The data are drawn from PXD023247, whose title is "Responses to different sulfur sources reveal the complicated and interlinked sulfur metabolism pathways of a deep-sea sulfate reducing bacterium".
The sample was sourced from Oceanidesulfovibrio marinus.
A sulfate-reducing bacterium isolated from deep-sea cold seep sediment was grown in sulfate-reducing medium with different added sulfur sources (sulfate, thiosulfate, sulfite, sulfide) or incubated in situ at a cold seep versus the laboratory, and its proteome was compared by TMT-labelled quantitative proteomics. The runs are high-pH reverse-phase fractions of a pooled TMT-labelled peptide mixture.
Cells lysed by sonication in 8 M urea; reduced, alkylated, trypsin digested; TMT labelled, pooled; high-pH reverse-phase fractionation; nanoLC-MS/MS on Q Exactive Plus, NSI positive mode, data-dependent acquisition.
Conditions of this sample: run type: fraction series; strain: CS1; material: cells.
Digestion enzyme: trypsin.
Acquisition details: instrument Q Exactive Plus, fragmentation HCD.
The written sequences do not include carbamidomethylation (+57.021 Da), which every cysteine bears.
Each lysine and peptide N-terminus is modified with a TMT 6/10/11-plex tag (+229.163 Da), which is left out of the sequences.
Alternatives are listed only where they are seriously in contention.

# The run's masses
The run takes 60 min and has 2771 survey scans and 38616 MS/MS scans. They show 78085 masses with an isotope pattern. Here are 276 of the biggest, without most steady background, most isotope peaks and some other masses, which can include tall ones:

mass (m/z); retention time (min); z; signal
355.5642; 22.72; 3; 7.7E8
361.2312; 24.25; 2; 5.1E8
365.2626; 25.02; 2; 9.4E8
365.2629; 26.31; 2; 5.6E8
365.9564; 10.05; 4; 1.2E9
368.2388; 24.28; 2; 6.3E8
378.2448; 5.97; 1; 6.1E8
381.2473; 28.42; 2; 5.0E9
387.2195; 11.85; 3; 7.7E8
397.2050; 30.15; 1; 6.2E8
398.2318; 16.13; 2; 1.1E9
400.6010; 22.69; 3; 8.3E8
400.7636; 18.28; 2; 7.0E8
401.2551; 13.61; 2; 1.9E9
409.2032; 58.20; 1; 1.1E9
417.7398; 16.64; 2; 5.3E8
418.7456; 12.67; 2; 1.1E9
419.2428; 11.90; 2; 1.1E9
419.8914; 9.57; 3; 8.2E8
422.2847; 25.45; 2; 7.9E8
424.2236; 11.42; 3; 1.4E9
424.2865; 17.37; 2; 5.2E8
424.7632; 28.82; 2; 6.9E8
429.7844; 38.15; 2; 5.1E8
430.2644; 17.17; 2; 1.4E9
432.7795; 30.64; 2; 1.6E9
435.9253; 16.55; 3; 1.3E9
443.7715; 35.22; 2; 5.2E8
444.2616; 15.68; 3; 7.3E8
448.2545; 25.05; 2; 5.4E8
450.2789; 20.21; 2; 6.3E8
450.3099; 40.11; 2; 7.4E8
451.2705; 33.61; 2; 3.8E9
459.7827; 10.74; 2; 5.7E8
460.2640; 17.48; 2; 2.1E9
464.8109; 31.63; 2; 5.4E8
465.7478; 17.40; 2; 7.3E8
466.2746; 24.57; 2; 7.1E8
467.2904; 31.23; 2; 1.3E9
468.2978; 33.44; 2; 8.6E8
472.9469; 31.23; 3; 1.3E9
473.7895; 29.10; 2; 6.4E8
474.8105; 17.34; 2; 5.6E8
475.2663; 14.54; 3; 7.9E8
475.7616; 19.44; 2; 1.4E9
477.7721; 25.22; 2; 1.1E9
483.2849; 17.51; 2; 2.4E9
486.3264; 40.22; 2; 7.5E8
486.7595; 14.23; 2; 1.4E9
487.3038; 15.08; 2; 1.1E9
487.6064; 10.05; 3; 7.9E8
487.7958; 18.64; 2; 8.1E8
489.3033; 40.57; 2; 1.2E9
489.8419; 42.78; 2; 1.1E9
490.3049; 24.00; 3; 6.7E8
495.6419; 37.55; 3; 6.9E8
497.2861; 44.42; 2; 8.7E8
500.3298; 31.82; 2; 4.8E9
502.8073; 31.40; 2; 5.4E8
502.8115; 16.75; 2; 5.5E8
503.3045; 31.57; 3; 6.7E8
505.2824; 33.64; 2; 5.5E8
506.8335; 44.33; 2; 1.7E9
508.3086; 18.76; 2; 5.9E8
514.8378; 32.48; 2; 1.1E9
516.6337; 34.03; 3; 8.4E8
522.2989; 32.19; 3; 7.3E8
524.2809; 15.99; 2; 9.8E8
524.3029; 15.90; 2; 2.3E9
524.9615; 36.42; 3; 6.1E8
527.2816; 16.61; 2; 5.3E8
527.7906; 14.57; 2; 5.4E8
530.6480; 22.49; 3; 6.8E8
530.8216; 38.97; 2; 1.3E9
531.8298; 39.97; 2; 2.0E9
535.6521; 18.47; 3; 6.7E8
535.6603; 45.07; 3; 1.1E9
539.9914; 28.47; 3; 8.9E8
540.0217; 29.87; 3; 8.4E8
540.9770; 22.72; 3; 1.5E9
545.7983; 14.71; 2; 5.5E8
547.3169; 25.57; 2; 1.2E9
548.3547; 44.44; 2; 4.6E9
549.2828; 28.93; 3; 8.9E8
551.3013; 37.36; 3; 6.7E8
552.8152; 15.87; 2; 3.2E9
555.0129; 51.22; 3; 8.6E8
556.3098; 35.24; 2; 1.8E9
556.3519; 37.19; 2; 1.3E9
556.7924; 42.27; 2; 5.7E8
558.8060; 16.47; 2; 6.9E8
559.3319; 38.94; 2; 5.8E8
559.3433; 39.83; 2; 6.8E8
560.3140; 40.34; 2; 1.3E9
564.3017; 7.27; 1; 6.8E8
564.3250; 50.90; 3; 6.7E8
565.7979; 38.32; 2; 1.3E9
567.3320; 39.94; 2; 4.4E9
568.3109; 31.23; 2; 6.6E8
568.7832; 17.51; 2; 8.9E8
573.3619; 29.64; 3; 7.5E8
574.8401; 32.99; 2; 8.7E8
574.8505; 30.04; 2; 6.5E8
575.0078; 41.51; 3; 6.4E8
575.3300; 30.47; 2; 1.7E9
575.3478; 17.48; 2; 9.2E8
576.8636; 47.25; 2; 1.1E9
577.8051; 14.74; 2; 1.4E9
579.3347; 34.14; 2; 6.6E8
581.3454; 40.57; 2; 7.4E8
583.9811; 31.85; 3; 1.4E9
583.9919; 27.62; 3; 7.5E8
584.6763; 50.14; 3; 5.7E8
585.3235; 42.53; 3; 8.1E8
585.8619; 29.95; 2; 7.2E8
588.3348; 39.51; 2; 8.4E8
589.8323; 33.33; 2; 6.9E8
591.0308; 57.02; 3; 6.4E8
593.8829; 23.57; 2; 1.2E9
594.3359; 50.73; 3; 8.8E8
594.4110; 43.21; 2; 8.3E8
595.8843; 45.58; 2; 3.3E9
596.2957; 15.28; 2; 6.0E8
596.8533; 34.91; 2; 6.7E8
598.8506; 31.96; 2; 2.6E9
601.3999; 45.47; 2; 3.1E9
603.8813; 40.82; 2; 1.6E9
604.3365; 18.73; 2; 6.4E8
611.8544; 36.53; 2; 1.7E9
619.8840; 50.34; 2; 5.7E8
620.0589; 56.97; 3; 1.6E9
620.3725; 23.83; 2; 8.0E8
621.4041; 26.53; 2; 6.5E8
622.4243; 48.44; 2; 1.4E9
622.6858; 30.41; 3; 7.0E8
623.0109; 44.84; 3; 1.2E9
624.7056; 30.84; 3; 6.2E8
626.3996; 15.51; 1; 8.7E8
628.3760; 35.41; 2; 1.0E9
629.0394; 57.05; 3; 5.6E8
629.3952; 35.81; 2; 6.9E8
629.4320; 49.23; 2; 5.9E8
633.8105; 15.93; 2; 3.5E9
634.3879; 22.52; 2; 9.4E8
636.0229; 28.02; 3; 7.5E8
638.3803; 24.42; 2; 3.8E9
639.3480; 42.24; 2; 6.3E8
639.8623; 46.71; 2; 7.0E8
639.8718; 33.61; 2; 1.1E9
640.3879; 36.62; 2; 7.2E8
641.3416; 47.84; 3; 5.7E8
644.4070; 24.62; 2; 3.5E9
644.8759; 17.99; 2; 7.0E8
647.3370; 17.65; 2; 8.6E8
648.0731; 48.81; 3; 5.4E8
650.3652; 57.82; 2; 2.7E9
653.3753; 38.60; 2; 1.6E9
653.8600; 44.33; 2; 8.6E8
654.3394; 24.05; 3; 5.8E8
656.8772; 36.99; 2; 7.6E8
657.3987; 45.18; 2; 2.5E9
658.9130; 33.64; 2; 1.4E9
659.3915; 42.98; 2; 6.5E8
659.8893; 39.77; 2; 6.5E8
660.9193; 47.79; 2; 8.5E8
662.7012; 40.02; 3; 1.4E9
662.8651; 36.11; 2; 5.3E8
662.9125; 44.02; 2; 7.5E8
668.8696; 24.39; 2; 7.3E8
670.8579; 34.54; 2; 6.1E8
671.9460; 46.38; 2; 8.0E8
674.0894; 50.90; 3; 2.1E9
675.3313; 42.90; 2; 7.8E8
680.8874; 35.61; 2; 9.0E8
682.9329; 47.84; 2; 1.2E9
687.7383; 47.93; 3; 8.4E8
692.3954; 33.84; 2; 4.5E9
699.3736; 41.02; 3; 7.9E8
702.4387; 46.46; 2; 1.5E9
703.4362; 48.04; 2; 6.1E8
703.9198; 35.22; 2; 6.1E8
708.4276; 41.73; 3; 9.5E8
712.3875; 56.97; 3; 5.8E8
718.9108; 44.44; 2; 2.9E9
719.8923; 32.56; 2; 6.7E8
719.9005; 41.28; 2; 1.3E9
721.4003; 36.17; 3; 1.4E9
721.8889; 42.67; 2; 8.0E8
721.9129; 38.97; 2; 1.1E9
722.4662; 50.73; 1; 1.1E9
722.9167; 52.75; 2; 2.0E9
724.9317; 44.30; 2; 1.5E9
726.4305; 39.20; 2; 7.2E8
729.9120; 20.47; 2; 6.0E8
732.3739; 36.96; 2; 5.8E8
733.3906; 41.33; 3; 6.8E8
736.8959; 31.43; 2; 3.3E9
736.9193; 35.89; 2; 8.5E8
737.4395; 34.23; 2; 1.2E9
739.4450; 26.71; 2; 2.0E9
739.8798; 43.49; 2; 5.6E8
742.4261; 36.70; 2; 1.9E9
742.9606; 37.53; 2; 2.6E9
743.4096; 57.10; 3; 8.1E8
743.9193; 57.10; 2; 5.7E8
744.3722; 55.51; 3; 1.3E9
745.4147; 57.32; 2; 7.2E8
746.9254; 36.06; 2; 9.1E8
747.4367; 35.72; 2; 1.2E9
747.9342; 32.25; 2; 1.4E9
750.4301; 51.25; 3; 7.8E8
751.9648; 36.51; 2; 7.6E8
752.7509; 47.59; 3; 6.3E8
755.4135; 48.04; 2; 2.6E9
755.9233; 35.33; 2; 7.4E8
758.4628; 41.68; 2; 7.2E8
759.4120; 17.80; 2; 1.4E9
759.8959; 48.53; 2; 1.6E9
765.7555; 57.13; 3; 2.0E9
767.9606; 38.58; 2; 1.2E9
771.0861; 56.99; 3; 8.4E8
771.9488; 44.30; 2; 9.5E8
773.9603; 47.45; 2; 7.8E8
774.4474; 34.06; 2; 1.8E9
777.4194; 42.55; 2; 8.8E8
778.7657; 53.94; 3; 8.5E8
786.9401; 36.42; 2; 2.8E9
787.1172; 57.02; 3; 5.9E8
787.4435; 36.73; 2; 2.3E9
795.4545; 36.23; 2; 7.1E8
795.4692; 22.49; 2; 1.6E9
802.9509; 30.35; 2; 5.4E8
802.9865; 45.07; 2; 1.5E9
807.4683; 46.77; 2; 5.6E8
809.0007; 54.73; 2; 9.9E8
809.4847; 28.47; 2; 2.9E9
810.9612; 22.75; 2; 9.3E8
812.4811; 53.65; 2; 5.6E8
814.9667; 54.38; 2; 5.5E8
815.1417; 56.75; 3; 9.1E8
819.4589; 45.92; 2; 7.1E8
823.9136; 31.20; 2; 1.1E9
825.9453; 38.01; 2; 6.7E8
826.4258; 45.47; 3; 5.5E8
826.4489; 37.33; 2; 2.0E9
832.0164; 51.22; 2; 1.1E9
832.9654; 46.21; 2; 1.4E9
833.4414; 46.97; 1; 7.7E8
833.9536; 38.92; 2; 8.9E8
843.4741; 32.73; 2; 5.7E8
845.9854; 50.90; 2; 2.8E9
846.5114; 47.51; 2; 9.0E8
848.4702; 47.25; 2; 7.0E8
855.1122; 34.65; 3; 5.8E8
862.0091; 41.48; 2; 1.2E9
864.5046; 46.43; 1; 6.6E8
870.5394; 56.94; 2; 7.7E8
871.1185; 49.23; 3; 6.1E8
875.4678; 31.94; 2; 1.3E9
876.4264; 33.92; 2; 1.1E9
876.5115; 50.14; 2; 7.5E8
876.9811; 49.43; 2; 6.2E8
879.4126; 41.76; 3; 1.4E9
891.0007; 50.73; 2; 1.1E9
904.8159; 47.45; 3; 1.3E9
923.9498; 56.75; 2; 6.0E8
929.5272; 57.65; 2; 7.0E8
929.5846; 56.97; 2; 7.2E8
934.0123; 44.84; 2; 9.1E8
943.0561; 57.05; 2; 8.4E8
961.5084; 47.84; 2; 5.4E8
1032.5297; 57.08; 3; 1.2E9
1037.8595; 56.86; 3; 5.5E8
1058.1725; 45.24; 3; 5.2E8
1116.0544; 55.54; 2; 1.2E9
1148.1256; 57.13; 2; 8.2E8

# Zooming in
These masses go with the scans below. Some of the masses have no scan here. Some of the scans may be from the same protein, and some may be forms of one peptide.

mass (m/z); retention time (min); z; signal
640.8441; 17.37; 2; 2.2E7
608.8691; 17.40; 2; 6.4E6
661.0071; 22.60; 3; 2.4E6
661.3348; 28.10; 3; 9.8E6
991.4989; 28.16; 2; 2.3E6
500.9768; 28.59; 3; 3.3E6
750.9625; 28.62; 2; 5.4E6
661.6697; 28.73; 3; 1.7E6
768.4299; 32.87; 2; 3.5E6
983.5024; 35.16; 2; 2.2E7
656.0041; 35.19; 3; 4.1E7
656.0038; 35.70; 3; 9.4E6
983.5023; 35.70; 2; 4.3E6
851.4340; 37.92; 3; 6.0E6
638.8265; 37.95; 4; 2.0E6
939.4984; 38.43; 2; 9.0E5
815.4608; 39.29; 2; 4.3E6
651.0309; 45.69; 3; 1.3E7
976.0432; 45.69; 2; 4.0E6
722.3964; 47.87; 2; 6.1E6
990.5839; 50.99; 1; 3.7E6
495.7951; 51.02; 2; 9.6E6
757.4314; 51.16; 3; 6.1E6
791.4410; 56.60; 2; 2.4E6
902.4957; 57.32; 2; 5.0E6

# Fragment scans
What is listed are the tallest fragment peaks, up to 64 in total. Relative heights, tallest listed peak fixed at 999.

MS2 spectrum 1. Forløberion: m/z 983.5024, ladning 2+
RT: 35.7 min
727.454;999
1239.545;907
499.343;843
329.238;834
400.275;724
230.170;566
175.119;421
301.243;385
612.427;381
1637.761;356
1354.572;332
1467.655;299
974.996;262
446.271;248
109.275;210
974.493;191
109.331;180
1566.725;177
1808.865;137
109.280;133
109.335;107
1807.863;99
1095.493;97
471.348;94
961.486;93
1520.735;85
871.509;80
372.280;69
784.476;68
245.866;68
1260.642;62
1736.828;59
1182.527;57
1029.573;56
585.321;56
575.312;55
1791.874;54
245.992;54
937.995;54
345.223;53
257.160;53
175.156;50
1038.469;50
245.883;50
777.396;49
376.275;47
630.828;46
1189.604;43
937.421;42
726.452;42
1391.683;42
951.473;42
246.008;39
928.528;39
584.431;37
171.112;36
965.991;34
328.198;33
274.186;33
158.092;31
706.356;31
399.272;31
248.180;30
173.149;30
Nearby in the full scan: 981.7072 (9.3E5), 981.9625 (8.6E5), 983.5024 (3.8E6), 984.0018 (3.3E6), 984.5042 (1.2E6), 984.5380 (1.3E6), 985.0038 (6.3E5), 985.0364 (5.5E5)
First choice: VAVIN[Deamidated]GSGTCAMETAVR
Confidence in the match: 99%
Assigned peaks:
* 158.092 = y1-NH3
* 171.112 = int AV
* 175.119 = y1
* 230.170 = whole tag
* 257.160 = y2-NH3
* 274.186 = y2
* 301.243 = a1
* 328.198 = y3-NH3
* 329.238 = b1
* 345.223 = y3
* 372.280 = a2
* 400.275 = b2
* 446.271 = y4
* 471.348 = a3
* 499.343 = b3
* 575.312 = y5
* 584.431 = a4
* 612.427 = b4
* 706.356 = y6
* 727.454 = b5
* 777.396 = y7
* 784.476 = b6
* 871.509 = b7
* 928.528 = b8
* 937.421 = y8
* 974.493 = precursor-H2O++
* 974.996 = precursor-H2O++ iso1
* 1029.573 = b9
* 1038.469 = y9
* 1095.493 = y10
* 1182.527 = y11
* 1189.604 = b10
* 1239.545 = y12
* 1260.642 = b11
* 1354.572 = y13
* 1391.683 = b12
* 1467.655 = y14
* 1520.735 = b13
* 1566.725 = y15
* 1637.761 = y16
* 1791.874 = b16

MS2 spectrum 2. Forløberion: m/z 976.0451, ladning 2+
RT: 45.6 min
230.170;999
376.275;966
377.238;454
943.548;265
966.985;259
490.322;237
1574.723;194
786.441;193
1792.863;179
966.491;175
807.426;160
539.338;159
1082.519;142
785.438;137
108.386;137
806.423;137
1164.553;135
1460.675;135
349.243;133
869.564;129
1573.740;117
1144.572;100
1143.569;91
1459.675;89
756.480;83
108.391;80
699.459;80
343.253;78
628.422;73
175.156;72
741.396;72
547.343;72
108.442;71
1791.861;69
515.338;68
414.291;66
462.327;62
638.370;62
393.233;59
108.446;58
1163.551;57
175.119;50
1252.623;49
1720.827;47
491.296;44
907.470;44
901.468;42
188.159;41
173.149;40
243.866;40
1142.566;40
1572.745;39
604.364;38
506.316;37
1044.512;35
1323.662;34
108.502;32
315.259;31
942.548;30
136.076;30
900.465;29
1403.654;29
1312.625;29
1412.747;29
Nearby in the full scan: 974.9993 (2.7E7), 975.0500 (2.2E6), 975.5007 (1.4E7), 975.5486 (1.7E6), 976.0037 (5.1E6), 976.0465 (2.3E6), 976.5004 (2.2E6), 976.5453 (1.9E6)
First choice: LATLAGLPEDSDYK
Confidence in the match: 99%
Assigned peaks:
* 136.076 = immonium Y
* 230.170 = whole tag
* 315.259 = a1
* 343.253 = b1
* 376.275 = y1
* 414.291 = b2
* 515.338 = b3
* 539.338 = y2
* 628.422 = b4
* 699.459 = b5
* 741.396 = y4
* 756.480 = b6
* 869.564 = b7
* 1082.519 = y7
* 1252.623 = y9
* 1323.662 = y10
* 1412.747 = b12

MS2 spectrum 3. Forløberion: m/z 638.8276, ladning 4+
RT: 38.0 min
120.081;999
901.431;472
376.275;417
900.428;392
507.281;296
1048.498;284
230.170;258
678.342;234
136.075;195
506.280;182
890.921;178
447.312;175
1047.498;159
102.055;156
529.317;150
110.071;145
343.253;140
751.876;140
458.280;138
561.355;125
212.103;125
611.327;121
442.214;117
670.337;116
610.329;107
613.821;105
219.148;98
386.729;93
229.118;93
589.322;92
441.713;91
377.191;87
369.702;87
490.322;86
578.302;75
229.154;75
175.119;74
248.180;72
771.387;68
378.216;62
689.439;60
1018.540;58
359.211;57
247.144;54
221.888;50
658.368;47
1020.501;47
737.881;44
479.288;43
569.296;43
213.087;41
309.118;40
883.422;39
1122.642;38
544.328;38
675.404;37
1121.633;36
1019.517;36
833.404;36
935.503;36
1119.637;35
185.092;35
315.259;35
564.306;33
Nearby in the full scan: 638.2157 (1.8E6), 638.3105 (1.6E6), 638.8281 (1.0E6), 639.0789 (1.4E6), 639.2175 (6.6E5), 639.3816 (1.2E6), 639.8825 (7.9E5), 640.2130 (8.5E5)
First choice: LFPENTSHAEFYDPNNAK
Confidence in the match: 99%
Assigned peaks:
* 102.055 = immonium E
* 110.071 = immonium H
* 120.081 = immonium F
* 136.075 = immonium Y
* 185.092 = int DP-CO
* 212.103 = int PN
* 213.087 = int DP
* 230.170 = whole tag
* 315.259 = a1
* 343.253 = b1
* 376.275 = y1
* 378.216 = y5-NH3++
* 386.729 = y5++
* 447.312 = y2
* 490.322 = b2
* 544.328 = y3-NH3
* 561.355 = y3
* 569.296 = b8-H2O++
* 578.302 = b8++
* 613.821 = b9++
* 658.368 = y4-NH3
* 675.404 = y4
* 678.342 = b10++
* 751.876 = b11++
* 833.404 = b12++
* 890.921 = b13++
* 1018.540 = b7

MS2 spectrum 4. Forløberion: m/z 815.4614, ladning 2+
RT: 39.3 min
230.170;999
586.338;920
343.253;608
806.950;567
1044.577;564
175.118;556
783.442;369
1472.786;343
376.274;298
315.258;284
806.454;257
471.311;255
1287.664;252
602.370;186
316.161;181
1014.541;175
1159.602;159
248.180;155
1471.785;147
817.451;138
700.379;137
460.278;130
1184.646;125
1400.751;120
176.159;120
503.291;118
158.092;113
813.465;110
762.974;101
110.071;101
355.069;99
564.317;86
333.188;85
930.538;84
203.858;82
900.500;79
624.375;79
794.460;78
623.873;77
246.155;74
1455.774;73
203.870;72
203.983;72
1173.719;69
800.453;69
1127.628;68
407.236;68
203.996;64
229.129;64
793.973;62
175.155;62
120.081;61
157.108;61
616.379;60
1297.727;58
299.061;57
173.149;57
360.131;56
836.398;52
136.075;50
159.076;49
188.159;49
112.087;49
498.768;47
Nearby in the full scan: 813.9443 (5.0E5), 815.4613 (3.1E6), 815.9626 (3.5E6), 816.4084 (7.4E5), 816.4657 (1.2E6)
First choice: LQDNLSNLGLSAR
Confidence in the match: 99%
Assigned peaks:
* 112.087 = immonium R-NH3
* 157.108 = y1-H2O
* 158.092 = y1-NH3
* 159.076 = int SA
* 175.118 = y1
* 229.129 = y2-NH3
* 230.170 = whole tag
* 246.155 = y2
* 315.258 = a1
* 316.161 = y3-NH3
* 333.188 = y3
* 343.253 = b1
* 471.311 = b2
* 503.291 = y5
* 586.338 = b3
* 616.379 = y6
* 700.379 = b4
* 806.454 = precursor-H2O++
* 806.950 = precursor-NH3++
* 813.465 = b5
* 817.451 = y8
* 900.500 = b6
* 930.538 = y9
* 1014.541 = b7
* 1044.577 = y10
* 1127.628 = b8
* 1159.602 = y11
* 1184.646 = b9
* 1287.664 = y12
* 1297.727 = b10

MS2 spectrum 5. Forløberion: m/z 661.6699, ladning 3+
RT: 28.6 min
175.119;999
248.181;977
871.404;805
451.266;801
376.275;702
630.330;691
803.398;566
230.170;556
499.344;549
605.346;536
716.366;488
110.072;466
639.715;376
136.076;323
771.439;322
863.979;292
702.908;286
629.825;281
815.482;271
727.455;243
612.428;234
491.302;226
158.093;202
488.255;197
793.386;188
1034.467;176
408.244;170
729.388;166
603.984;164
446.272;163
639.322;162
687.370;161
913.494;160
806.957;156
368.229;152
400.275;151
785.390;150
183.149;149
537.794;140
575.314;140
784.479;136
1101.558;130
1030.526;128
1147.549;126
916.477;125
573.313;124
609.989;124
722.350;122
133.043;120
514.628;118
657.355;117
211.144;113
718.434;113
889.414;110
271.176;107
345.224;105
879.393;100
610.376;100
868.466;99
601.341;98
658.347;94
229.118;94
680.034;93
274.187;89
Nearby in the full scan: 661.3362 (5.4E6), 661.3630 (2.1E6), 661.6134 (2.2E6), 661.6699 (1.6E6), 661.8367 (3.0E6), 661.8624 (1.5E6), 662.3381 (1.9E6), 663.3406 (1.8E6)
First choice: VAVIN[Deamidated]GSGTCAM[Oxidation]ETAVR selected as M+1
Confidence in the match: 90%
Assigned peaks:
* 133.043 = immonium C(cam)
* 158.093 = y1-NH3
* 175.119 = y1
* 230.170 = whole tag
* 274.187 = y2
* 345.224 = y3
* 400.275 = b2
* 446.272 = y4
* 499.344 = b3
* 575.314 = y5
* 612.428 = b4
* 658.347 = y6-CH4SO
* 722.350 = y6
* 727.455 = b5
* 729.388 = y7-CH4SO
* 784.479 = b6
* 793.386 = y7
* 889.414 = y8-CH4SO

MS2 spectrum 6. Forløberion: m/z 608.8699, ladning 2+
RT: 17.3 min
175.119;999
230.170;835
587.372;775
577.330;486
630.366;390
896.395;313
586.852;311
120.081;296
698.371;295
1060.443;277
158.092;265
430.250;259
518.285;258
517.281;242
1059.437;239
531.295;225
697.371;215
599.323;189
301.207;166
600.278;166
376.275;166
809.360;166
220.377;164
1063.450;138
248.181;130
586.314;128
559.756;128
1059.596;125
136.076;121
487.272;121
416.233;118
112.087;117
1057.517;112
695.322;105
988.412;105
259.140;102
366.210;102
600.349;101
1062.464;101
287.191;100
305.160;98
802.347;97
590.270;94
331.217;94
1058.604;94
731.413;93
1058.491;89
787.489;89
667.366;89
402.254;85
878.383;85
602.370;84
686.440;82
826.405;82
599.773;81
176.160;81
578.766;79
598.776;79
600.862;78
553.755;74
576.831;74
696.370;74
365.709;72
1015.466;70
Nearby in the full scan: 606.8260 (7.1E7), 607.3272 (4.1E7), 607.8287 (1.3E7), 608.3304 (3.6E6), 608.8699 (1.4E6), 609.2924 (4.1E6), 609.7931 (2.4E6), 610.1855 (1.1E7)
First choice: AETVPNK
Confidence in the match: 98%
Assigned peaks:
* 230.170 = whole tag
* 301.207 = b1
* 376.275 = y1
* 402.254 = a2
* 430.250 = b2
* 531.295 = b3
* 587.372 = y3
* 600.349 = precursor-NH3++
* 602.370 = a4
* 630.366 = b4
* 686.440 = y4
* 787.489 = y5

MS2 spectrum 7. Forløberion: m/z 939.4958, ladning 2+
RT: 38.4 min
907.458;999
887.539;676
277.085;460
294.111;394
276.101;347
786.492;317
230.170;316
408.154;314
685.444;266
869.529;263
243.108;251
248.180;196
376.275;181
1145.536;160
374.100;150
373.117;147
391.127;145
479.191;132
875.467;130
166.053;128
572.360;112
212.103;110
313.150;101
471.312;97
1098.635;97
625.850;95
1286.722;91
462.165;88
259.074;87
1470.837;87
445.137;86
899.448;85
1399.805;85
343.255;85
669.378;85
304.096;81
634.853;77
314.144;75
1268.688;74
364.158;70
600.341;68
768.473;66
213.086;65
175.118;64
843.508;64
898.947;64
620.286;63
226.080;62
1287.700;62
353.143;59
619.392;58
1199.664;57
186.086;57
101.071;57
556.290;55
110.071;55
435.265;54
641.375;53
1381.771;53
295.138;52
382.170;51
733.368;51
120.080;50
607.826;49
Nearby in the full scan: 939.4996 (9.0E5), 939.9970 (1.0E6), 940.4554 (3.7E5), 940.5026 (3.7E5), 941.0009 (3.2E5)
First choice: LQTLTTPNTSLANQM[Oxidation]
Confidence in the match: 99%
Assigned peaks:
* 101.071 = immonium Q
* 166.053 = y1
* 186.086 = int AN
* 212.103 = int PN
* 230.170 = whole tag
* 243.108 = int NQ
* 276.101 = y2-H2O
* 277.085 = y2-NH3
* 294.111 = y2
* 295.138 = int TPN-H2O
* 313.150 = int TPN
* 314.144 = int ANQ
* 343.255 = b1
* 391.127 = y3-NH3
* 408.154 = y3
* 462.165 = y4-NH3
* 471.312 = b2
* 479.191 = y4
* 572.360 = b3
* 685.444 = b4
* 786.492 = b5
* 869.529 = b6-H2O
* 887.539 = b6
* 1098.635 = b8
* 1286.722 = b10
* 1399.805 = b11
* 1470.837 = b12

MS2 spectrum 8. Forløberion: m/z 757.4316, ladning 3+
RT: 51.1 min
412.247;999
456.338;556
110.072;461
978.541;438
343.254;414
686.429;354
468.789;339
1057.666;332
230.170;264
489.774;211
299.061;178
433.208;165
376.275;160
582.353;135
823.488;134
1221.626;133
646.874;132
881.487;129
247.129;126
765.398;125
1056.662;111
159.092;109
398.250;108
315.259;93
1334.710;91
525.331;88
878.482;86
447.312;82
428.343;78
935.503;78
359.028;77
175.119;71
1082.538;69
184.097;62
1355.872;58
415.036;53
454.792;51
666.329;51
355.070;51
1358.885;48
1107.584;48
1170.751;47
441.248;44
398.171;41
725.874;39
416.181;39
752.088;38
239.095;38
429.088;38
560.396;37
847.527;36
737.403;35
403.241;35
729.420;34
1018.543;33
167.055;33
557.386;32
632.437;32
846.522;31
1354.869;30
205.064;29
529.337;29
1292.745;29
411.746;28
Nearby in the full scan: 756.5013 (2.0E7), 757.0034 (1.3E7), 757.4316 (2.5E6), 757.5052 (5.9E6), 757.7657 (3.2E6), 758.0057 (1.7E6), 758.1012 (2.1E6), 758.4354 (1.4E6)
First choice: IITEHLLNEPPYYGLLR
Confidence in the match: 99%
Assigned peaks:
* 110.072 = immonium H
* 175.119 = y1
* 230.170 = whole tag
* 315.259 = a1
* 343.254 = b1
* 403.241 = b5-H2O++
* 412.247 = b5++
* 428.343 = a2
* 441.248 = y7++
* 456.338 = b2
* 468.789 = b6++
* 489.774 = y8++
* 525.331 = b7++
* 557.386 = b3
* 582.353 = b8++
* 646.874 = b9++
* 686.429 = b4
* 823.488 = b5
* 881.487 = y7
* 935.503 = b14++
* 978.541 = y8
* 1107.584 = y9
* 1221.626 = y10
* 1292.745 = b9
* 1334.710 = y11

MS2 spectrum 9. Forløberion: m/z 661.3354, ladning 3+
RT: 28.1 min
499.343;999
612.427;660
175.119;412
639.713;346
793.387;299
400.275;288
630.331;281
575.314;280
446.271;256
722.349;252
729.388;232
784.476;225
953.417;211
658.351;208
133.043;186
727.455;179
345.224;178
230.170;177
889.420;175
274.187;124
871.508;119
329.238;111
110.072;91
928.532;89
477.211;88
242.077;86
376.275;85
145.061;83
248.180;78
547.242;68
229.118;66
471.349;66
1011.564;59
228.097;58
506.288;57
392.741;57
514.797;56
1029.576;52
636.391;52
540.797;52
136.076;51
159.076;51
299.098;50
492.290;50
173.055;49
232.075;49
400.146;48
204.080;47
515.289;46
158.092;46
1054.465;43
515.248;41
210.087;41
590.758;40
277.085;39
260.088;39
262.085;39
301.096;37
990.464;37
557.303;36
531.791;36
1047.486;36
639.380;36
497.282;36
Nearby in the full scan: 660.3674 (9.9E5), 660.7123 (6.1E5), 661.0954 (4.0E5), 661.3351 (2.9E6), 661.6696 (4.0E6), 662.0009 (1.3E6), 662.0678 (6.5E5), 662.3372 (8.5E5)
Relative to scan 1, this peptide measures about 15.99 Da heavier. Shared peaks include that scan's b7, b8, b9, y1, y2, y3, y4 and y5. Moved by the same mass: that scan's y6 to 722.349, y7 to 793.387, y8 to 953.417, y9 to 1054.465.
First choice: VAVIN[Deamidated]GSGTCAM[Oxidation]ETAVR
Confidence in the match: 99%
Assigned peaks:
* 133.043 = immonium C(cam)
* 145.061 = int GS
* 158.092 = y1-NH3
* 159.076 = int GT
* 173.055 = int N[Deamidated]G
* 175.119 = y1
* 204.080 = int CA-CO
* 229.118 = int IN[Deamidated]
* 230.170 = whole tag
* 232.075 = int CA
* 242.077 = int N[Deamidated]GS-H2O
* 260.088 = int N[Deamidated]GS
* 262.085 = int TC
* 274.187 = y2
* 277.085 = int M[Oxidation]E
* 329.238 = b1
* 345.224 = y3
* 400.275 = b2
* 446.271 = y4
* 471.349 = a3
* 477.211 = y8++
* 499.343 = b3
* 547.242 = y10-H2O++
* 557.303 = y5-H2O
* 575.314 = y5
* 590.758 = y11-H2O++
* 612.427 = b4
* 658.351 = y6-CH4SO
* 722.349 = y6
* 727.455 = b5
* 729.388 = y7-CH4SO
* 784.476 = b6
* 793.387 = y7
* 871.508 = b7
* 889.420 = y8-CH4SO
* 928.532 = b8
* 953.417 = y8
* 990.464 = y9-CH4SO
* 1011.564 = b9-H2O
* 1029.576 = b9
* 1047.486 = y10-CH4SO
* 1054.465 = y9

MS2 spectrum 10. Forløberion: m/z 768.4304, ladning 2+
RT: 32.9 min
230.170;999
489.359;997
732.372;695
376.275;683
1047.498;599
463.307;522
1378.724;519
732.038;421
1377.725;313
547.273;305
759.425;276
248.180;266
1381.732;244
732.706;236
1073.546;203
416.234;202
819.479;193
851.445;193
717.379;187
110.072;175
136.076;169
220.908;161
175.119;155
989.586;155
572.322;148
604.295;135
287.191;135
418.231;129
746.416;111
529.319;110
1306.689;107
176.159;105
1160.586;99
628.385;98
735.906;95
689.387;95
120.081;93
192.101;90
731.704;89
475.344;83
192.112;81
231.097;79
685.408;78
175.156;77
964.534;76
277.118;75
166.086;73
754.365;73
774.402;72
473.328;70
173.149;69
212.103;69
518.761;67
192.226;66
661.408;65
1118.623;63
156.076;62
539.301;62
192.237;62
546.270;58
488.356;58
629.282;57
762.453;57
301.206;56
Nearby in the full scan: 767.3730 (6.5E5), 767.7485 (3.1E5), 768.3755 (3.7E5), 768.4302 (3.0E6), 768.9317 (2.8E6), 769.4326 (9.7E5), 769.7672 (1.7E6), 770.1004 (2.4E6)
First choice: GMEGLGTGDIK
Confidence in the match: 99%
Assigned peaks:
* 230.170 = whole tag
* 287.191 = b1
* 376.275 = y1
* 418.231 = b2
* 489.359 = y2
* 547.273 = b3
* 604.295 = b4
* 661.408 = y4
* 689.387 = a5
* 717.379 = b5
* 759.425 = precursor-H2O++
* 762.453 = y5
* 774.402 = b6
* 819.479 = y6
* 989.586 = y8
* 1047.498 = b9
* 1118.623 = y9
* 1160.586 = b10

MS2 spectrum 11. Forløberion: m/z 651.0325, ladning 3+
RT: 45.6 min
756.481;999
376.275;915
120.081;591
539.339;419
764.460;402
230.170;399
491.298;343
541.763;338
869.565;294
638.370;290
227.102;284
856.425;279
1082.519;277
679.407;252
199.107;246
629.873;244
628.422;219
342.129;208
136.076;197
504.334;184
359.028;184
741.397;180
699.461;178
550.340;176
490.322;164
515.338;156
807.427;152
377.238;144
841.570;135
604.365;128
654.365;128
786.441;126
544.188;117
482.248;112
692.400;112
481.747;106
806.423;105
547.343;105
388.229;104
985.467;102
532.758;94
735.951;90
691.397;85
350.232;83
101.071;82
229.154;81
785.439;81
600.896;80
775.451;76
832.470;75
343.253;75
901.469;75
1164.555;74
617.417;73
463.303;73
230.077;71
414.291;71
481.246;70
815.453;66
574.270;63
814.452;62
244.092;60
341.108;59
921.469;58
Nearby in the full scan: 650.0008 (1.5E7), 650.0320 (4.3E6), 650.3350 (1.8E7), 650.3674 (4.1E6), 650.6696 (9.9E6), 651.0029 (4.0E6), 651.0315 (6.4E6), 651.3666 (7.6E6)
Same neutral mass as scan 2, in a different charge state and at about the same time. Recurring here: that scan's b4, b5, b6, b7, y1, y2, y4 and y7.
First choice: LATLAGLPEDSDYK
Confidence in the match: 99%
Assigned peaks:
* 136.076 = immonium Y
* 199.107 = int PE-CO
* 227.102 = int PE
* 230.170 = whole tag
* 342.129 = int PED
* 343.253 = b1
* 376.275 = y1
* 414.291 = b2
* 515.338 = b3
* 532.758 = y7-H2O++
* 539.339 = y2
* 541.763 = y7++
* 544.188 = int PEDSD
* 628.422 = b4
* 654.365 = y3
* 699.461 = b5
* 741.397 = y4
* 756.481 = b6
* 841.570 = a7
* 856.425 = y5
* 869.565 = b7
* 985.467 = y6
* 1082.519 = y7

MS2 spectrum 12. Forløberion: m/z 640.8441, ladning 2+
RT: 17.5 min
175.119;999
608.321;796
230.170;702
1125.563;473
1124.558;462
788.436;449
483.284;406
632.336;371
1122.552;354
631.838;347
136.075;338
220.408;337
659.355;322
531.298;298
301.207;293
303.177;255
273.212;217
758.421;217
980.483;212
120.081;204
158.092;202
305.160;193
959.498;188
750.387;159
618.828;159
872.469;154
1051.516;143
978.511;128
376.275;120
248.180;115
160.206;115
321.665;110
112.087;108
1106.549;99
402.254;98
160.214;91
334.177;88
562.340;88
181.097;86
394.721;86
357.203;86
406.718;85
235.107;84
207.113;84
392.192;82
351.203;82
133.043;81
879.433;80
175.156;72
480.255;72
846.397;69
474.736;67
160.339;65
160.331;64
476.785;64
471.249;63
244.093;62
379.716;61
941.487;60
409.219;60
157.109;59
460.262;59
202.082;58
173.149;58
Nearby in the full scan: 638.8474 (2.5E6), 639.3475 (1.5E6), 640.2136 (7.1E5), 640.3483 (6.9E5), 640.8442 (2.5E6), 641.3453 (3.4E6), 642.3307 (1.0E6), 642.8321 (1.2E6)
First choice: ATEQVNSFR
Confidence in the match: 99%
Assigned peaks:
* 112.087 = immonium R-NH3
* 120.081 = immonium F
* 157.109 = y1-H2O
* 158.092 = y1-NH3
* 175.119 = y1
* 230.170 = whole tag
* 273.212 = a1
* 301.207 = b1
* 305.160 = y2-NH3
* 392.192 = y3-NH3
* 402.254 = b2
* 409.219 = y3
* 531.298 = b3
* 631.838 = precursor-H2O++
* 632.336 = precursor-NH3++
* 659.355 = b4
* 750.387 = y6
* 758.421 = b5
* 872.469 = b6
* 879.433 = y7
* 941.487 = b7-H2O
* 959.498 = b7
* 980.483 = y8

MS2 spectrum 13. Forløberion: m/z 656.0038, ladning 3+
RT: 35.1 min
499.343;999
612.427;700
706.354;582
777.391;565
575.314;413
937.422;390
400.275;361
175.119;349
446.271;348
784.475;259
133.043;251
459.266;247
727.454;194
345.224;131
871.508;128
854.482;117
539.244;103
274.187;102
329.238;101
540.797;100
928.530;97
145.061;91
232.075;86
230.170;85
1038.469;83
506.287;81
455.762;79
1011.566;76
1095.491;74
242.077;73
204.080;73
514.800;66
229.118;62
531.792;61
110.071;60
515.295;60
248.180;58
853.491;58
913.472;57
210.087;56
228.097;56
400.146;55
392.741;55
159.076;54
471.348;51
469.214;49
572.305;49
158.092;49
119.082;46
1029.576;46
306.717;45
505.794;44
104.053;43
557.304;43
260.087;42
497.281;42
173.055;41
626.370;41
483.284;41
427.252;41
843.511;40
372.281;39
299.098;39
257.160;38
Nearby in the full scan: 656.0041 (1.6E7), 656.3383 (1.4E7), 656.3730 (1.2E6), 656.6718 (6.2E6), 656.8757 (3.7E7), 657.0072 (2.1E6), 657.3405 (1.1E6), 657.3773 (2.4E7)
The same neutral mass as scan 1, in a different charge state. Shared peaks include scan 1's y3, y4, y5, y6, y7, y8, y9 and y10.
First choice: VAVIN[Deamidated]GSGTCAMETAVR
Confidence in the match: 99%
Assigned peaks:
* 104.053 = immonium M
* 133.043 = immonium C(cam)
* 145.061 = int GS
* 158.092 = y1-NH3
* 159.076 = int GT
* 173.055 = int N[Deamidated]G
* 175.119 = y1
* 204.080 = int CA-CO
* 229.118 = int IN[Deamidated]
* 230.170 = whole tag
* 232.075 = int CA
* 242.077 = int N[Deamidated]GS-H2O
* 257.160 = y2-NH3
* 260.087 = int N[Deamidated]GS
* 274.187 = y2
* 329.238 = b1
* 345.224 = y3
* 372.281 = a2
* 400.275 = b2
* 446.271 = y4
* 469.214 = y8++
* 471.348 = a3
* 499.343 = b3
* 539.244 = y10-H2O++
* 557.304 = y5-H2O
* 575.314 = y5
* 612.427 = b4
* 706.354 = y6
* 727.454 = b5
* 777.391 = y7
* 784.475 = b6
* 843.511 = a7
* 853.491 = b7-H2O
* 854.482 = b7-NH3
* 871.508 = b7
* 928.530 = b8
* 937.422 = y8
* 1011.566 = b9-H2O
* 1029.576 = b9
* 1038.469 = y9
* 1095.491 = y10

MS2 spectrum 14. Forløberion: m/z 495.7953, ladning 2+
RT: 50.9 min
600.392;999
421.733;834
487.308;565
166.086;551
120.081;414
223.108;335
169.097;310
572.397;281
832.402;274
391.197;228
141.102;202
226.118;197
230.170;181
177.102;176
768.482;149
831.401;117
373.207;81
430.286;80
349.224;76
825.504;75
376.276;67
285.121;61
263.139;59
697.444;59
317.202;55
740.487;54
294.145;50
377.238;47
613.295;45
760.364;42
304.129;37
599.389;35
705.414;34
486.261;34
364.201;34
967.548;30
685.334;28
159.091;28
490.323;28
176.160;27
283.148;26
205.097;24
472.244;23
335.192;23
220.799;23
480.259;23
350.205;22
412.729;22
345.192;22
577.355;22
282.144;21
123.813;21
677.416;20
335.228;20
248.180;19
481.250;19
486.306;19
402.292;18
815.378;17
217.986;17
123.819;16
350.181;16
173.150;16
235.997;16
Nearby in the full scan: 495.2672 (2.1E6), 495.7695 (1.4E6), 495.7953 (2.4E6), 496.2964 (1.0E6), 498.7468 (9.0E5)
First choice: SLGLPAGF
Confidence in the match: 99%
Assigned peaks:
* 120.081 = immonium F
* 141.102 = int PA-CO
* 166.086 = y1
* 169.097 = int PA
* 205.097 = y2-H2O
* 223.108 = y2
* 226.118 = int PAG
* 230.170 = whole tag
* 294.145 = y3
* 317.202 = b1
* 391.197 = y4
* 402.292 = a2
* 430.286 = b2
* 487.308 = b3
* 572.397 = a4
* 600.392 = b4
* 697.444 = b5
* 740.487 = a6
* 768.482 = b6
* 825.504 = b7

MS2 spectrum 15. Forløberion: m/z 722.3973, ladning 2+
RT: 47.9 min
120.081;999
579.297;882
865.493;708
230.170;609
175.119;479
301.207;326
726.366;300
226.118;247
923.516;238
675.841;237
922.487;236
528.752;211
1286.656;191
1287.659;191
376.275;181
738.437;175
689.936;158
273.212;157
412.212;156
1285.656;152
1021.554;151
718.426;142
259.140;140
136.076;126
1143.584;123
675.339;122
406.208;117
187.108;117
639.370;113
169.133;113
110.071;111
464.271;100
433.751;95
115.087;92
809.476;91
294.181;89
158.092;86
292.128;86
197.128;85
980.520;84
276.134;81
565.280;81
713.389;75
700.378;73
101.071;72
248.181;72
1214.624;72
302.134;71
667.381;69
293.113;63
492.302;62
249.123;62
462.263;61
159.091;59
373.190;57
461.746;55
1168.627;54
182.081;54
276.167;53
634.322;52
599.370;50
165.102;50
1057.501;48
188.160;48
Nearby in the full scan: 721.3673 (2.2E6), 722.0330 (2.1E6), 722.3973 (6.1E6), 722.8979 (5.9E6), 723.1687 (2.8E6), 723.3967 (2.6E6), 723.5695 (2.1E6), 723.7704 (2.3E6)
First choice: AYDFPVVFTR
Confidence in the match: 99%
Assigned peaks:
* 120.081 = immonium F
* 136.076 = immonium Y
* 158.092 = y1-NH3
* 169.133 = int PV-CO
* 175.119 = y1
* 197.128 = int PV
* 230.170 = whole tag
* 249.123 = int FT
* 259.140 = y2-NH3
* 273.212 = a1
* 276.167 = y2
* 301.207 = b1
* 406.208 = y3-NH3
* 464.271 = b2
* 579.297 = b3
* 713.389 = precursor-H2O++
* 718.426 = y6
* 726.366 = b4
* 865.493 = y7
* 922.487 = b6
* 980.520 = y8
* 1021.554 = b7
* 1143.584 = y9
* 1168.627 = b8

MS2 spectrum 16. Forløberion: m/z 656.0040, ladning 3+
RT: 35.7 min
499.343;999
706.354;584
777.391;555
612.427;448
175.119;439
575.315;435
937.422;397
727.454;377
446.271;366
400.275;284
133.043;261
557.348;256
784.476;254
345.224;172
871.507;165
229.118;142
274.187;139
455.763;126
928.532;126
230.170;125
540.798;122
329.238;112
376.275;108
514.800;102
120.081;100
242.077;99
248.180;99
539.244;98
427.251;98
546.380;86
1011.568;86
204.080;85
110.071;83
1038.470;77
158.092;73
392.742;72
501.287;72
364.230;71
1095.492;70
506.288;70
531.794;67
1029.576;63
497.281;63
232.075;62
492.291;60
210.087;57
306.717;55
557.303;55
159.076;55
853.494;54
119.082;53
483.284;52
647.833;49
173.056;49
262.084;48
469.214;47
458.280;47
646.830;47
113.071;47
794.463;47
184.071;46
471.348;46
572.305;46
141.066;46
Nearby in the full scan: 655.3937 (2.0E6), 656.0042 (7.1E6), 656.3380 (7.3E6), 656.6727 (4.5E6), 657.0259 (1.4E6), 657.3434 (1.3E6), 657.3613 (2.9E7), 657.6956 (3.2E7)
Same neutral mass as scan 1, in a different charge state and at about the same time. Recurring here: that scan's y3, y4, y5, y6, y7, y8, y9 and y10.
First choice: VAVIN[Deamidated]GSGTCAMETAVR
Confidence in the match: 99%
Assigned peaks:
* 133.043 = immonium C(cam)
* 141.066 = int GT-H2O
* 158.092 = y1-NH3
* 159.076 = int GT
* 173.056 = int N[Deamidated]G
* 175.119 = y1
* 204.080 = int CA-CO
* 229.118 = int IN[Deamidated]
* 230.170 = whole tag
* 232.075 = int CA
* 262.084 = int TC
* 274.187 = y2
* 329.238 = b1
* 345.224 = y3
* 400.275 = b2
* 446.271 = y4
* 469.214 = y8++
* 471.348 = a3
* 499.343 = b3
* 539.244 = y10-H2O++
* 557.303 = y5-H2O
* 575.315 = y5
* 612.427 = b4
* 706.354 = y6
* 727.454 = b5
* 777.391 = y7
* 784.476 = b6
* 853.494 = b7-H2O
* 871.507 = b7
* 928.532 = b8
* 937.422 = y8
* 1011.568 = b9-H2O
* 1029.576 = b9
* 1038.470 = y9
* 1095.492 = y10

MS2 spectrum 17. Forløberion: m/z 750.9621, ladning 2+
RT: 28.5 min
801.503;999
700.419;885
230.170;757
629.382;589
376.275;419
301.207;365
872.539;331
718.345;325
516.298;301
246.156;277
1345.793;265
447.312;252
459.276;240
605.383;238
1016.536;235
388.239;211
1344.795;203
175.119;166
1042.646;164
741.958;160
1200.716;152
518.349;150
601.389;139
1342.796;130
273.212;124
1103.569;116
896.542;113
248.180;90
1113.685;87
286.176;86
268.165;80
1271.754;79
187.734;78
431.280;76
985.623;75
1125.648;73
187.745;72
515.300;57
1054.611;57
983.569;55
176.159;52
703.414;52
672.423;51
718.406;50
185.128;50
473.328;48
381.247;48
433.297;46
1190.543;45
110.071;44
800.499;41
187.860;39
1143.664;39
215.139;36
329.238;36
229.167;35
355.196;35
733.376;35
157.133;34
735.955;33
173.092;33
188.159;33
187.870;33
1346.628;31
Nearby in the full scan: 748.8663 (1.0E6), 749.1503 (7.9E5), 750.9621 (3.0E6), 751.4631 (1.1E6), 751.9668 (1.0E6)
First choice: ASAGLAPVSAAK
Confidence in the match: 99%
Assigned peaks:
* 157.133 = int LA-CO
* 185.128 = int LA
* 230.170 = whole tag
* 268.165 = int APV
* 273.212 = a1
* 301.207 = b1
* 355.196 = int APVS
* 376.275 = y1
* 381.247 = int LAPV
* 388.239 = b2
* 431.280 = a3
* 447.312 = y2
* 459.276 = b3
* 516.298 = b4
* 518.349 = y3
* 601.389 = a5
* 605.383 = y4
* 629.382 = b5
* 672.423 = a6
* 700.419 = b6
* 741.958 = precursor-H2O++
* 801.503 = y6
* 872.539 = y7
* 896.542 = b8
* 983.569 = b9
* 985.623 = y8
* 1042.646 = y9
* 1054.611 = b10
* 1113.685 = y10
* 1125.648 = b11
* 1200.716 = y11

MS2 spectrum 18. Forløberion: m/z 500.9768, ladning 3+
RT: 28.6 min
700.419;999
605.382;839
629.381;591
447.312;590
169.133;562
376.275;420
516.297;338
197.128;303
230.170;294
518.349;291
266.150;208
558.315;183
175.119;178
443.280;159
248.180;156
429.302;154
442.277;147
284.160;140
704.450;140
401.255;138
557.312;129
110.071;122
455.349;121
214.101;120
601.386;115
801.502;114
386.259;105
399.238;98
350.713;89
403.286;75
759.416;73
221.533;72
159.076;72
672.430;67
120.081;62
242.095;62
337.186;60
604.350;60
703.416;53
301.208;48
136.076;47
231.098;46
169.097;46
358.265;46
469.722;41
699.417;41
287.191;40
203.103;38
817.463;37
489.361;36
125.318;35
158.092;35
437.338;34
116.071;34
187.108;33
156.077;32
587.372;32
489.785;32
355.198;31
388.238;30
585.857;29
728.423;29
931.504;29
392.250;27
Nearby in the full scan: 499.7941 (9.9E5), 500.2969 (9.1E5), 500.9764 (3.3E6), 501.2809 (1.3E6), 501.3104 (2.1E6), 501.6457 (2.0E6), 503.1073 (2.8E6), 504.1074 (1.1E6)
The same neutral mass as scan 17, at another charge and at about the same time. The peaks in common include that scan's b4, b5, b6, y1, y2, y3, y4 and y6.
First choice: ASAGLAPVSAAK
Confidence in the match: 99%
Assigned peaks:
* 159.076 = int SA
* 169.097 = int AP
* 169.133 = int PV-CO
* 187.108 = int VS
* 197.128 = int PV
* 230.170 = whole tag
* 266.150 = int PVS-H2O
* 284.160 = int PVS
* 301.208 = b1
* 355.198 = int APVS
* 358.265 = y1-H2O
* 376.275 = y1
* 388.238 = b2
* 392.250 = y6-H2O++
* 401.255 = y6++
* 429.302 = y2-H2O
* 447.312 = y2
* 516.297 = b4
* 518.349 = y3
* 587.372 = y4-H2O
* 601.386 = a5
* 605.382 = y4
* 629.381 = b5
* 700.419 = b6
* 704.450 = y5
* 801.502 = y6

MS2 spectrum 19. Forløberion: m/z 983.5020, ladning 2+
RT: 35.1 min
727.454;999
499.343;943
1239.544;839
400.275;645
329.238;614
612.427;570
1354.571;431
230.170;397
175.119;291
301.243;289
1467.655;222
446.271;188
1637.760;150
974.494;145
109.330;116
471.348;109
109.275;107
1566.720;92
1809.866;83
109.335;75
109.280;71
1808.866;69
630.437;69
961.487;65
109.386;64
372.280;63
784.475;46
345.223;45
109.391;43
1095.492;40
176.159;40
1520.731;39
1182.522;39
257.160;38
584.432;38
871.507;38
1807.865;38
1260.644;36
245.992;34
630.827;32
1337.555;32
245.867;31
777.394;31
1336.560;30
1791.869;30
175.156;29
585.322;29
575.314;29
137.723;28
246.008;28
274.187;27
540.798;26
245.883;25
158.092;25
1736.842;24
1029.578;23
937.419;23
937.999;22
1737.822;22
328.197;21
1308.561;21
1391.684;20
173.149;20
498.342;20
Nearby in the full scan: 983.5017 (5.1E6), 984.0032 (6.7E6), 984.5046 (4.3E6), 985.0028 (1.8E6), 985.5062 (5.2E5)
The same neutral mass as scan 13, in a different charge state and at about the same time. The peaks in common include scan 13's y1, y2, y3, y4, y5, y7, y8 and y10.
First choice: VAVIN[Deamidated]GSGTCAMETAVR
Confidence in the match: 99%
Assigned peaks:
* 158.092 = y1-NH3
* 175.119 = y1
* 230.170 = whole tag
* 257.160 = y2-NH3
* 274.187 = y2
* 301.243 = a1
* 328.197 = y3-NH3
* 329.238 = b1
* 345.223 = y3
* 372.280 = a2
* 400.275 = b2
* 446.271 = y4
* 471.348 = a3
* 499.343 = b3
* 575.314 = y5
* 584.432 = a4
* 612.427 = b4
* 727.454 = b5
* 777.394 = y7
* 784.475 = b6
* 871.507 = b7
* 937.419 = y8
* 974.494 = precursor-H2O++
* 1029.578 = b9
* 1095.492 = y10
* 1182.522 = y11
* 1239.544 = y12
* 1260.644 = b11
* 1336.560 = y13-H2O
* 1337.555 = y13-NH3
* 1354.571 = y13
* 1391.684 = b12
* 1467.655 = y14
* 1520.731 = b13
* 1566.720 = y15
* 1637.760 = y16
* 1791.869 = b16

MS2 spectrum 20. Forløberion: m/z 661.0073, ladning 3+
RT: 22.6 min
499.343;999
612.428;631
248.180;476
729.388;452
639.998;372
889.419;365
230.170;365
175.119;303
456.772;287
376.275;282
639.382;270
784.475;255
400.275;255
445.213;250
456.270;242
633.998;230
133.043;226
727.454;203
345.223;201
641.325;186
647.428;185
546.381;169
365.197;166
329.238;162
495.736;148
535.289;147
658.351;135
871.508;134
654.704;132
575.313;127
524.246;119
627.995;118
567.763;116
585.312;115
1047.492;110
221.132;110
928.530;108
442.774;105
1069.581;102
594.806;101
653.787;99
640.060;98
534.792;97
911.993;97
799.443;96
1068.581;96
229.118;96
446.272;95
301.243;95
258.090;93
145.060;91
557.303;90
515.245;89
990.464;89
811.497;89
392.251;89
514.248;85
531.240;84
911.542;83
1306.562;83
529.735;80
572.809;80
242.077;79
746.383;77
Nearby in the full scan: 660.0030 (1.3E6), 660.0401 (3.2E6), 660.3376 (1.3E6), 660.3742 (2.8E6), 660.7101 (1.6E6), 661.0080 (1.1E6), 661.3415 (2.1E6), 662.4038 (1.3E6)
Compared with scan 9, this peptide measures about 0.98 Da lighter. Recurring here: that scan's b1, b2, b3, b4, y1, y3, y4 and y5.
First choice: VAVINGSGTCAM[Oxidation]ETAVR
Confidence in the match: 99%
Assigned peaks:
* 133.043 = immonium C(cam)
* 175.119 = y1
* 230.170 = whole tag
* 301.243 = a1
* 329.238 = b1
* 345.223 = y3
* 400.275 = b2
* 446.272 = y4
* 499.343 = b3
* 557.303 = y5-H2O
* 575.313 = y5
* 612.428 = b4
* 658.351 = y6-CH4SO
* 729.388 = y7-CH4SO
* 889.419 = y8-CH4SO
* 990.464 = y9-CH4SO
* 1047.492 = y10-CH4SO

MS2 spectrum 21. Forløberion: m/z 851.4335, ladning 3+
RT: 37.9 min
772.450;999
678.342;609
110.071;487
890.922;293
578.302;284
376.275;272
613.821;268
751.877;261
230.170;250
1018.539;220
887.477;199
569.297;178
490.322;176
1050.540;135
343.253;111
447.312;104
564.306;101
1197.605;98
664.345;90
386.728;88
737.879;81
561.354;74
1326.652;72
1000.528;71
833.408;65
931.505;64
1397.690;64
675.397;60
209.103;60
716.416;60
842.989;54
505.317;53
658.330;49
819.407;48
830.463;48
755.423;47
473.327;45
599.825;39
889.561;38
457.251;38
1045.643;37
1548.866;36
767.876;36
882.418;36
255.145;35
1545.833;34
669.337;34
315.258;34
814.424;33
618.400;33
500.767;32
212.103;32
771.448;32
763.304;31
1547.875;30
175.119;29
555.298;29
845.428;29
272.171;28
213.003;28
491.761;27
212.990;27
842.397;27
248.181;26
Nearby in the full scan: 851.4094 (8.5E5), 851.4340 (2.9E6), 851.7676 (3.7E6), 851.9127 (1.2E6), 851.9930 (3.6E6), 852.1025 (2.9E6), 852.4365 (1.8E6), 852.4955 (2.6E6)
The same neutral mass as scan 3, in a different charge state and at about the same time. The peaks in common include scan 3's b11++, b12++, b13++, y1, y2, y3, y4 and y5++.
First choice: LFPENTSHAEFYDPNNAK
Confidence in the match: 99%
Assigned peaks:
* 110.071 = immonium H
* 209.103 = int HA
* 212.103 = int PN
* 230.170 = whole tag
* 315.258 = a1
* 343.253 = b1
* 376.275 = y1
* 386.728 = y5++
* 447.312 = y2
* 490.322 = b2
* 561.354 = y3
* 569.297 = b8-H2O++
* 578.302 = b8++
* 613.821 = b9++
* 669.337 = b10-H2O++
* 675.397 = y4
* 678.342 = b10++
* 716.416 = b4
* 751.877 = b11++
* 755.423 = y5-NH3
* 767.876 = y11++
* 772.450 = y5
* 830.463 = b5
* 833.408 = b12++
* 845.428 = precursor-H2O+++
* 887.477 = y6
* 890.922 = b13++
* 931.505 = b6
* 1000.528 = b7-H2O
* 1018.539 = b7
* 1050.540 = y7
* 1197.605 = y8
* 1326.652 = y9
* 1397.690 = y10

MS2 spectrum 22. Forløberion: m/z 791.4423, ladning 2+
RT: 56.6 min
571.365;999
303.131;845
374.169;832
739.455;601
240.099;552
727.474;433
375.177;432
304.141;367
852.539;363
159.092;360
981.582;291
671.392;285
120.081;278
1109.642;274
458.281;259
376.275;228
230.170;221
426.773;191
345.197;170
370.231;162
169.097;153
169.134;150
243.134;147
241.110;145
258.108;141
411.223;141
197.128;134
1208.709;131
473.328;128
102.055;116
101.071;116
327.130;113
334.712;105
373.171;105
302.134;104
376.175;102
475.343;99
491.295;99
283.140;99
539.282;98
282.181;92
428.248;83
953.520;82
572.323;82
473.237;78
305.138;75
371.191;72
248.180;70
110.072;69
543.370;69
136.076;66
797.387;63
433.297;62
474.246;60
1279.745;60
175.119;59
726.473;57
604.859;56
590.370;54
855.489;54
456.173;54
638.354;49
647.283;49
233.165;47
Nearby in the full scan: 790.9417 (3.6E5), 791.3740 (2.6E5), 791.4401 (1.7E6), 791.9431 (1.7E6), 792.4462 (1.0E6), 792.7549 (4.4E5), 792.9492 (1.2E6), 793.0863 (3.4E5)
First choice: no confident match

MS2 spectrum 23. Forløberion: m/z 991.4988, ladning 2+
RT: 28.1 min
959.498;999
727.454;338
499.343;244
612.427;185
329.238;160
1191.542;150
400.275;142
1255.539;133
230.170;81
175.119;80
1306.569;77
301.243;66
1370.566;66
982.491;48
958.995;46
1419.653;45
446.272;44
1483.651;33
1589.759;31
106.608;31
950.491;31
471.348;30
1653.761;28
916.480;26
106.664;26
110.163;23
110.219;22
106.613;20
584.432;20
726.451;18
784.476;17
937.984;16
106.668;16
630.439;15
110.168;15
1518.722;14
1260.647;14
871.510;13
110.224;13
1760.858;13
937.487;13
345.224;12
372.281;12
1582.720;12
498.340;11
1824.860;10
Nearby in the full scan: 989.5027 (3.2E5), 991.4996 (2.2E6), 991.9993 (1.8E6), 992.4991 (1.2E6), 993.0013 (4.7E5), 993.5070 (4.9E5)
The same neutral mass as scan 9, at another charge and at about the same time. Shared peaks include scan 9's b3, b4, b5, b6, b7, y1, y3 and y4.
First choice: VAVIN[Deamidated]GSGTCAM[Oxidation]ETAVR
Confidence in the match: 99%
Assigned peaks:
* 175.119 = y1
* 230.170 = whole tag
* 301.243 = a1
* 329.238 = b1
* 345.224 = y3
* 372.281 = a2
* 400.275 = b2
* 446.272 = y4
* 471.348 = a3
* 499.343 = b3
* 584.432 = a4
* 612.427 = b4
* 727.454 = b5
* 784.476 = b6
* 871.510 = b7
* 959.498 = precursor-CH4SO++
* 982.491 = precursor-H2O++
* 1191.542 = y12-CH4SO
* 1255.539 = y12
* 1260.647 = b11
* 1306.569 = y13-CH4SO
* 1370.566 = y13
* 1419.653 = y14-CH4SO
* 1483.651 = y14
* 1518.722 = b13-H2O
* 1582.720 = y15
* 1589.759 = y16-CH4SO
* 1653.761 = y16

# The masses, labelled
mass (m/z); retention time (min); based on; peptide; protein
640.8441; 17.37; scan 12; ATEQVNSFR; pth
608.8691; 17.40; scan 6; AETVPNK; Alanine--glyoxylate aminotransferase family protein (A0ABX6NMI2)
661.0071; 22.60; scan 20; VAVINGSGTCAM[Oxidation]ETAVR; Alanine--glyoxylate aminotransferase family protein (A0ABX6NMI2)
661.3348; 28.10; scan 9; VAVIN[Deamidated]GSGTCAM[Oxidation]ETAVR; Alanine--glyoxylate aminotransferase family protein (A0ABX6NMI2)
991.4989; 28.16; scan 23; VAVIN[Deamidated]GSGTCAM[Oxidation]ETAVR; Alanine--glyoxylate aminotransferase family protein (A0ABX6NMI2)
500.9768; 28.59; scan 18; ASAGLAPVSAAK; pth
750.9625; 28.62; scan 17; ASAGLAPVSAAK; pth
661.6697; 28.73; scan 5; VAVIN[Deamidated]GSGTCAM[Oxidation]ETAVR selected as M+1; Alanine--glyoxylate aminotransferase family protein (A0ABX6NMI2)
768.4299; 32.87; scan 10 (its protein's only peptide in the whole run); GMEGLGTGDIK; Prepilin leader peptidase/N-methyltransferase (A0ABX6NL41) (rests on one peptide)
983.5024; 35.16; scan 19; VAVIN[Deamidated]GSGTCAMETAVR; Alanine--glyoxylate aminotransferase family protein (A0ABX6NMI2)
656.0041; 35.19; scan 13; VAVIN[Deamidated]GSGTCAMETAVR; Alanine--glyoxylate aminotransferase family protein (A0ABX6NMI2)
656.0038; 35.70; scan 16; VAVIN[Deamidated]GSGTCAMETAVR; Alanine--glyoxylate aminotransferase family protein (A0ABX6NMI2)
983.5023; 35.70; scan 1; VAVIN[Deamidated]GSGTCAMETAVR; Alanine--glyoxylate aminotransferase family protein (A0ABX6NMI2)
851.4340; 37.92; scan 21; LFPENTSHAEFYDPNNAK; 6-phosphofructokinase (A0A6P1ZFA1)
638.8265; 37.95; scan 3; LFPENTSHAEFYDPNNAK; 6-phosphofructokinase (A0A6P1ZFA1)
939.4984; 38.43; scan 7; LQTLTTPNTSLANQM[Oxidation]; Alanine--glyoxylate aminotransferase family protein (A0ABX6NMI2)
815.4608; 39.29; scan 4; LQDNLSNLGLSAR; 6-phosphofructokinase (A0A6P1ZFA1)
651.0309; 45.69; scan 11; LATLAGLPEDSDYK; Alanine--glyoxylate aminotransferase family protein (A0ABX6NMI2)
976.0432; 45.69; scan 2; LATLAGLPEDSDYK; Alanine--glyoxylate aminotransferase family protein (A0ABX6NMI2)
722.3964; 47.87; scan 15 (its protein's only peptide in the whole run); AYDFPVVFTR; NAD-dependent epimerase/dehydratase family protein (A0ABX6NAM5) (rests on one peptide)
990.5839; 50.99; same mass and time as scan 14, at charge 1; SLGLPAGF; Alanine--glyoxylate aminotransferase family protein (A0ABX6NMI2)
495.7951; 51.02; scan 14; SLGLPAGF; Alanine--glyoxylate aminotransferase family protein (A0ABX6NMI2)
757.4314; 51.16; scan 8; IITEHLLNEPPYYGLLR; 6-phosphofructokinase (A0A6P1ZFA1)
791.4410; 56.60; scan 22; not assigned; -
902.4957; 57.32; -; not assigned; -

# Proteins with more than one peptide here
- Scans 1, 2, 5, 6, 7, 9, 11, 13, 14, 16, 19, 20 and 23: 5 peptides of Alanine--glyoxylate aminotransferase family protein (E8L03_19255, A0ABX6NMI2). These scans cover residues 50-80, 199-206, 219-225 and 241-255 of its 383 residues.
- Scans 3, 4, 8 and 21: 3 peptides of 6-phosphofructokinase (DQK91_11620, A0A6P1ZFA1). These scans cover residues 32-44, 55-72 and 206-222 of its 425 residues.
- Scans 12, 17 and 18: 2 peptides of Peptidyl-tRNA hydrolase (pth, A0A6P1ZK17). These scans cover residues 41-52 and 192-200 of its 203 residues.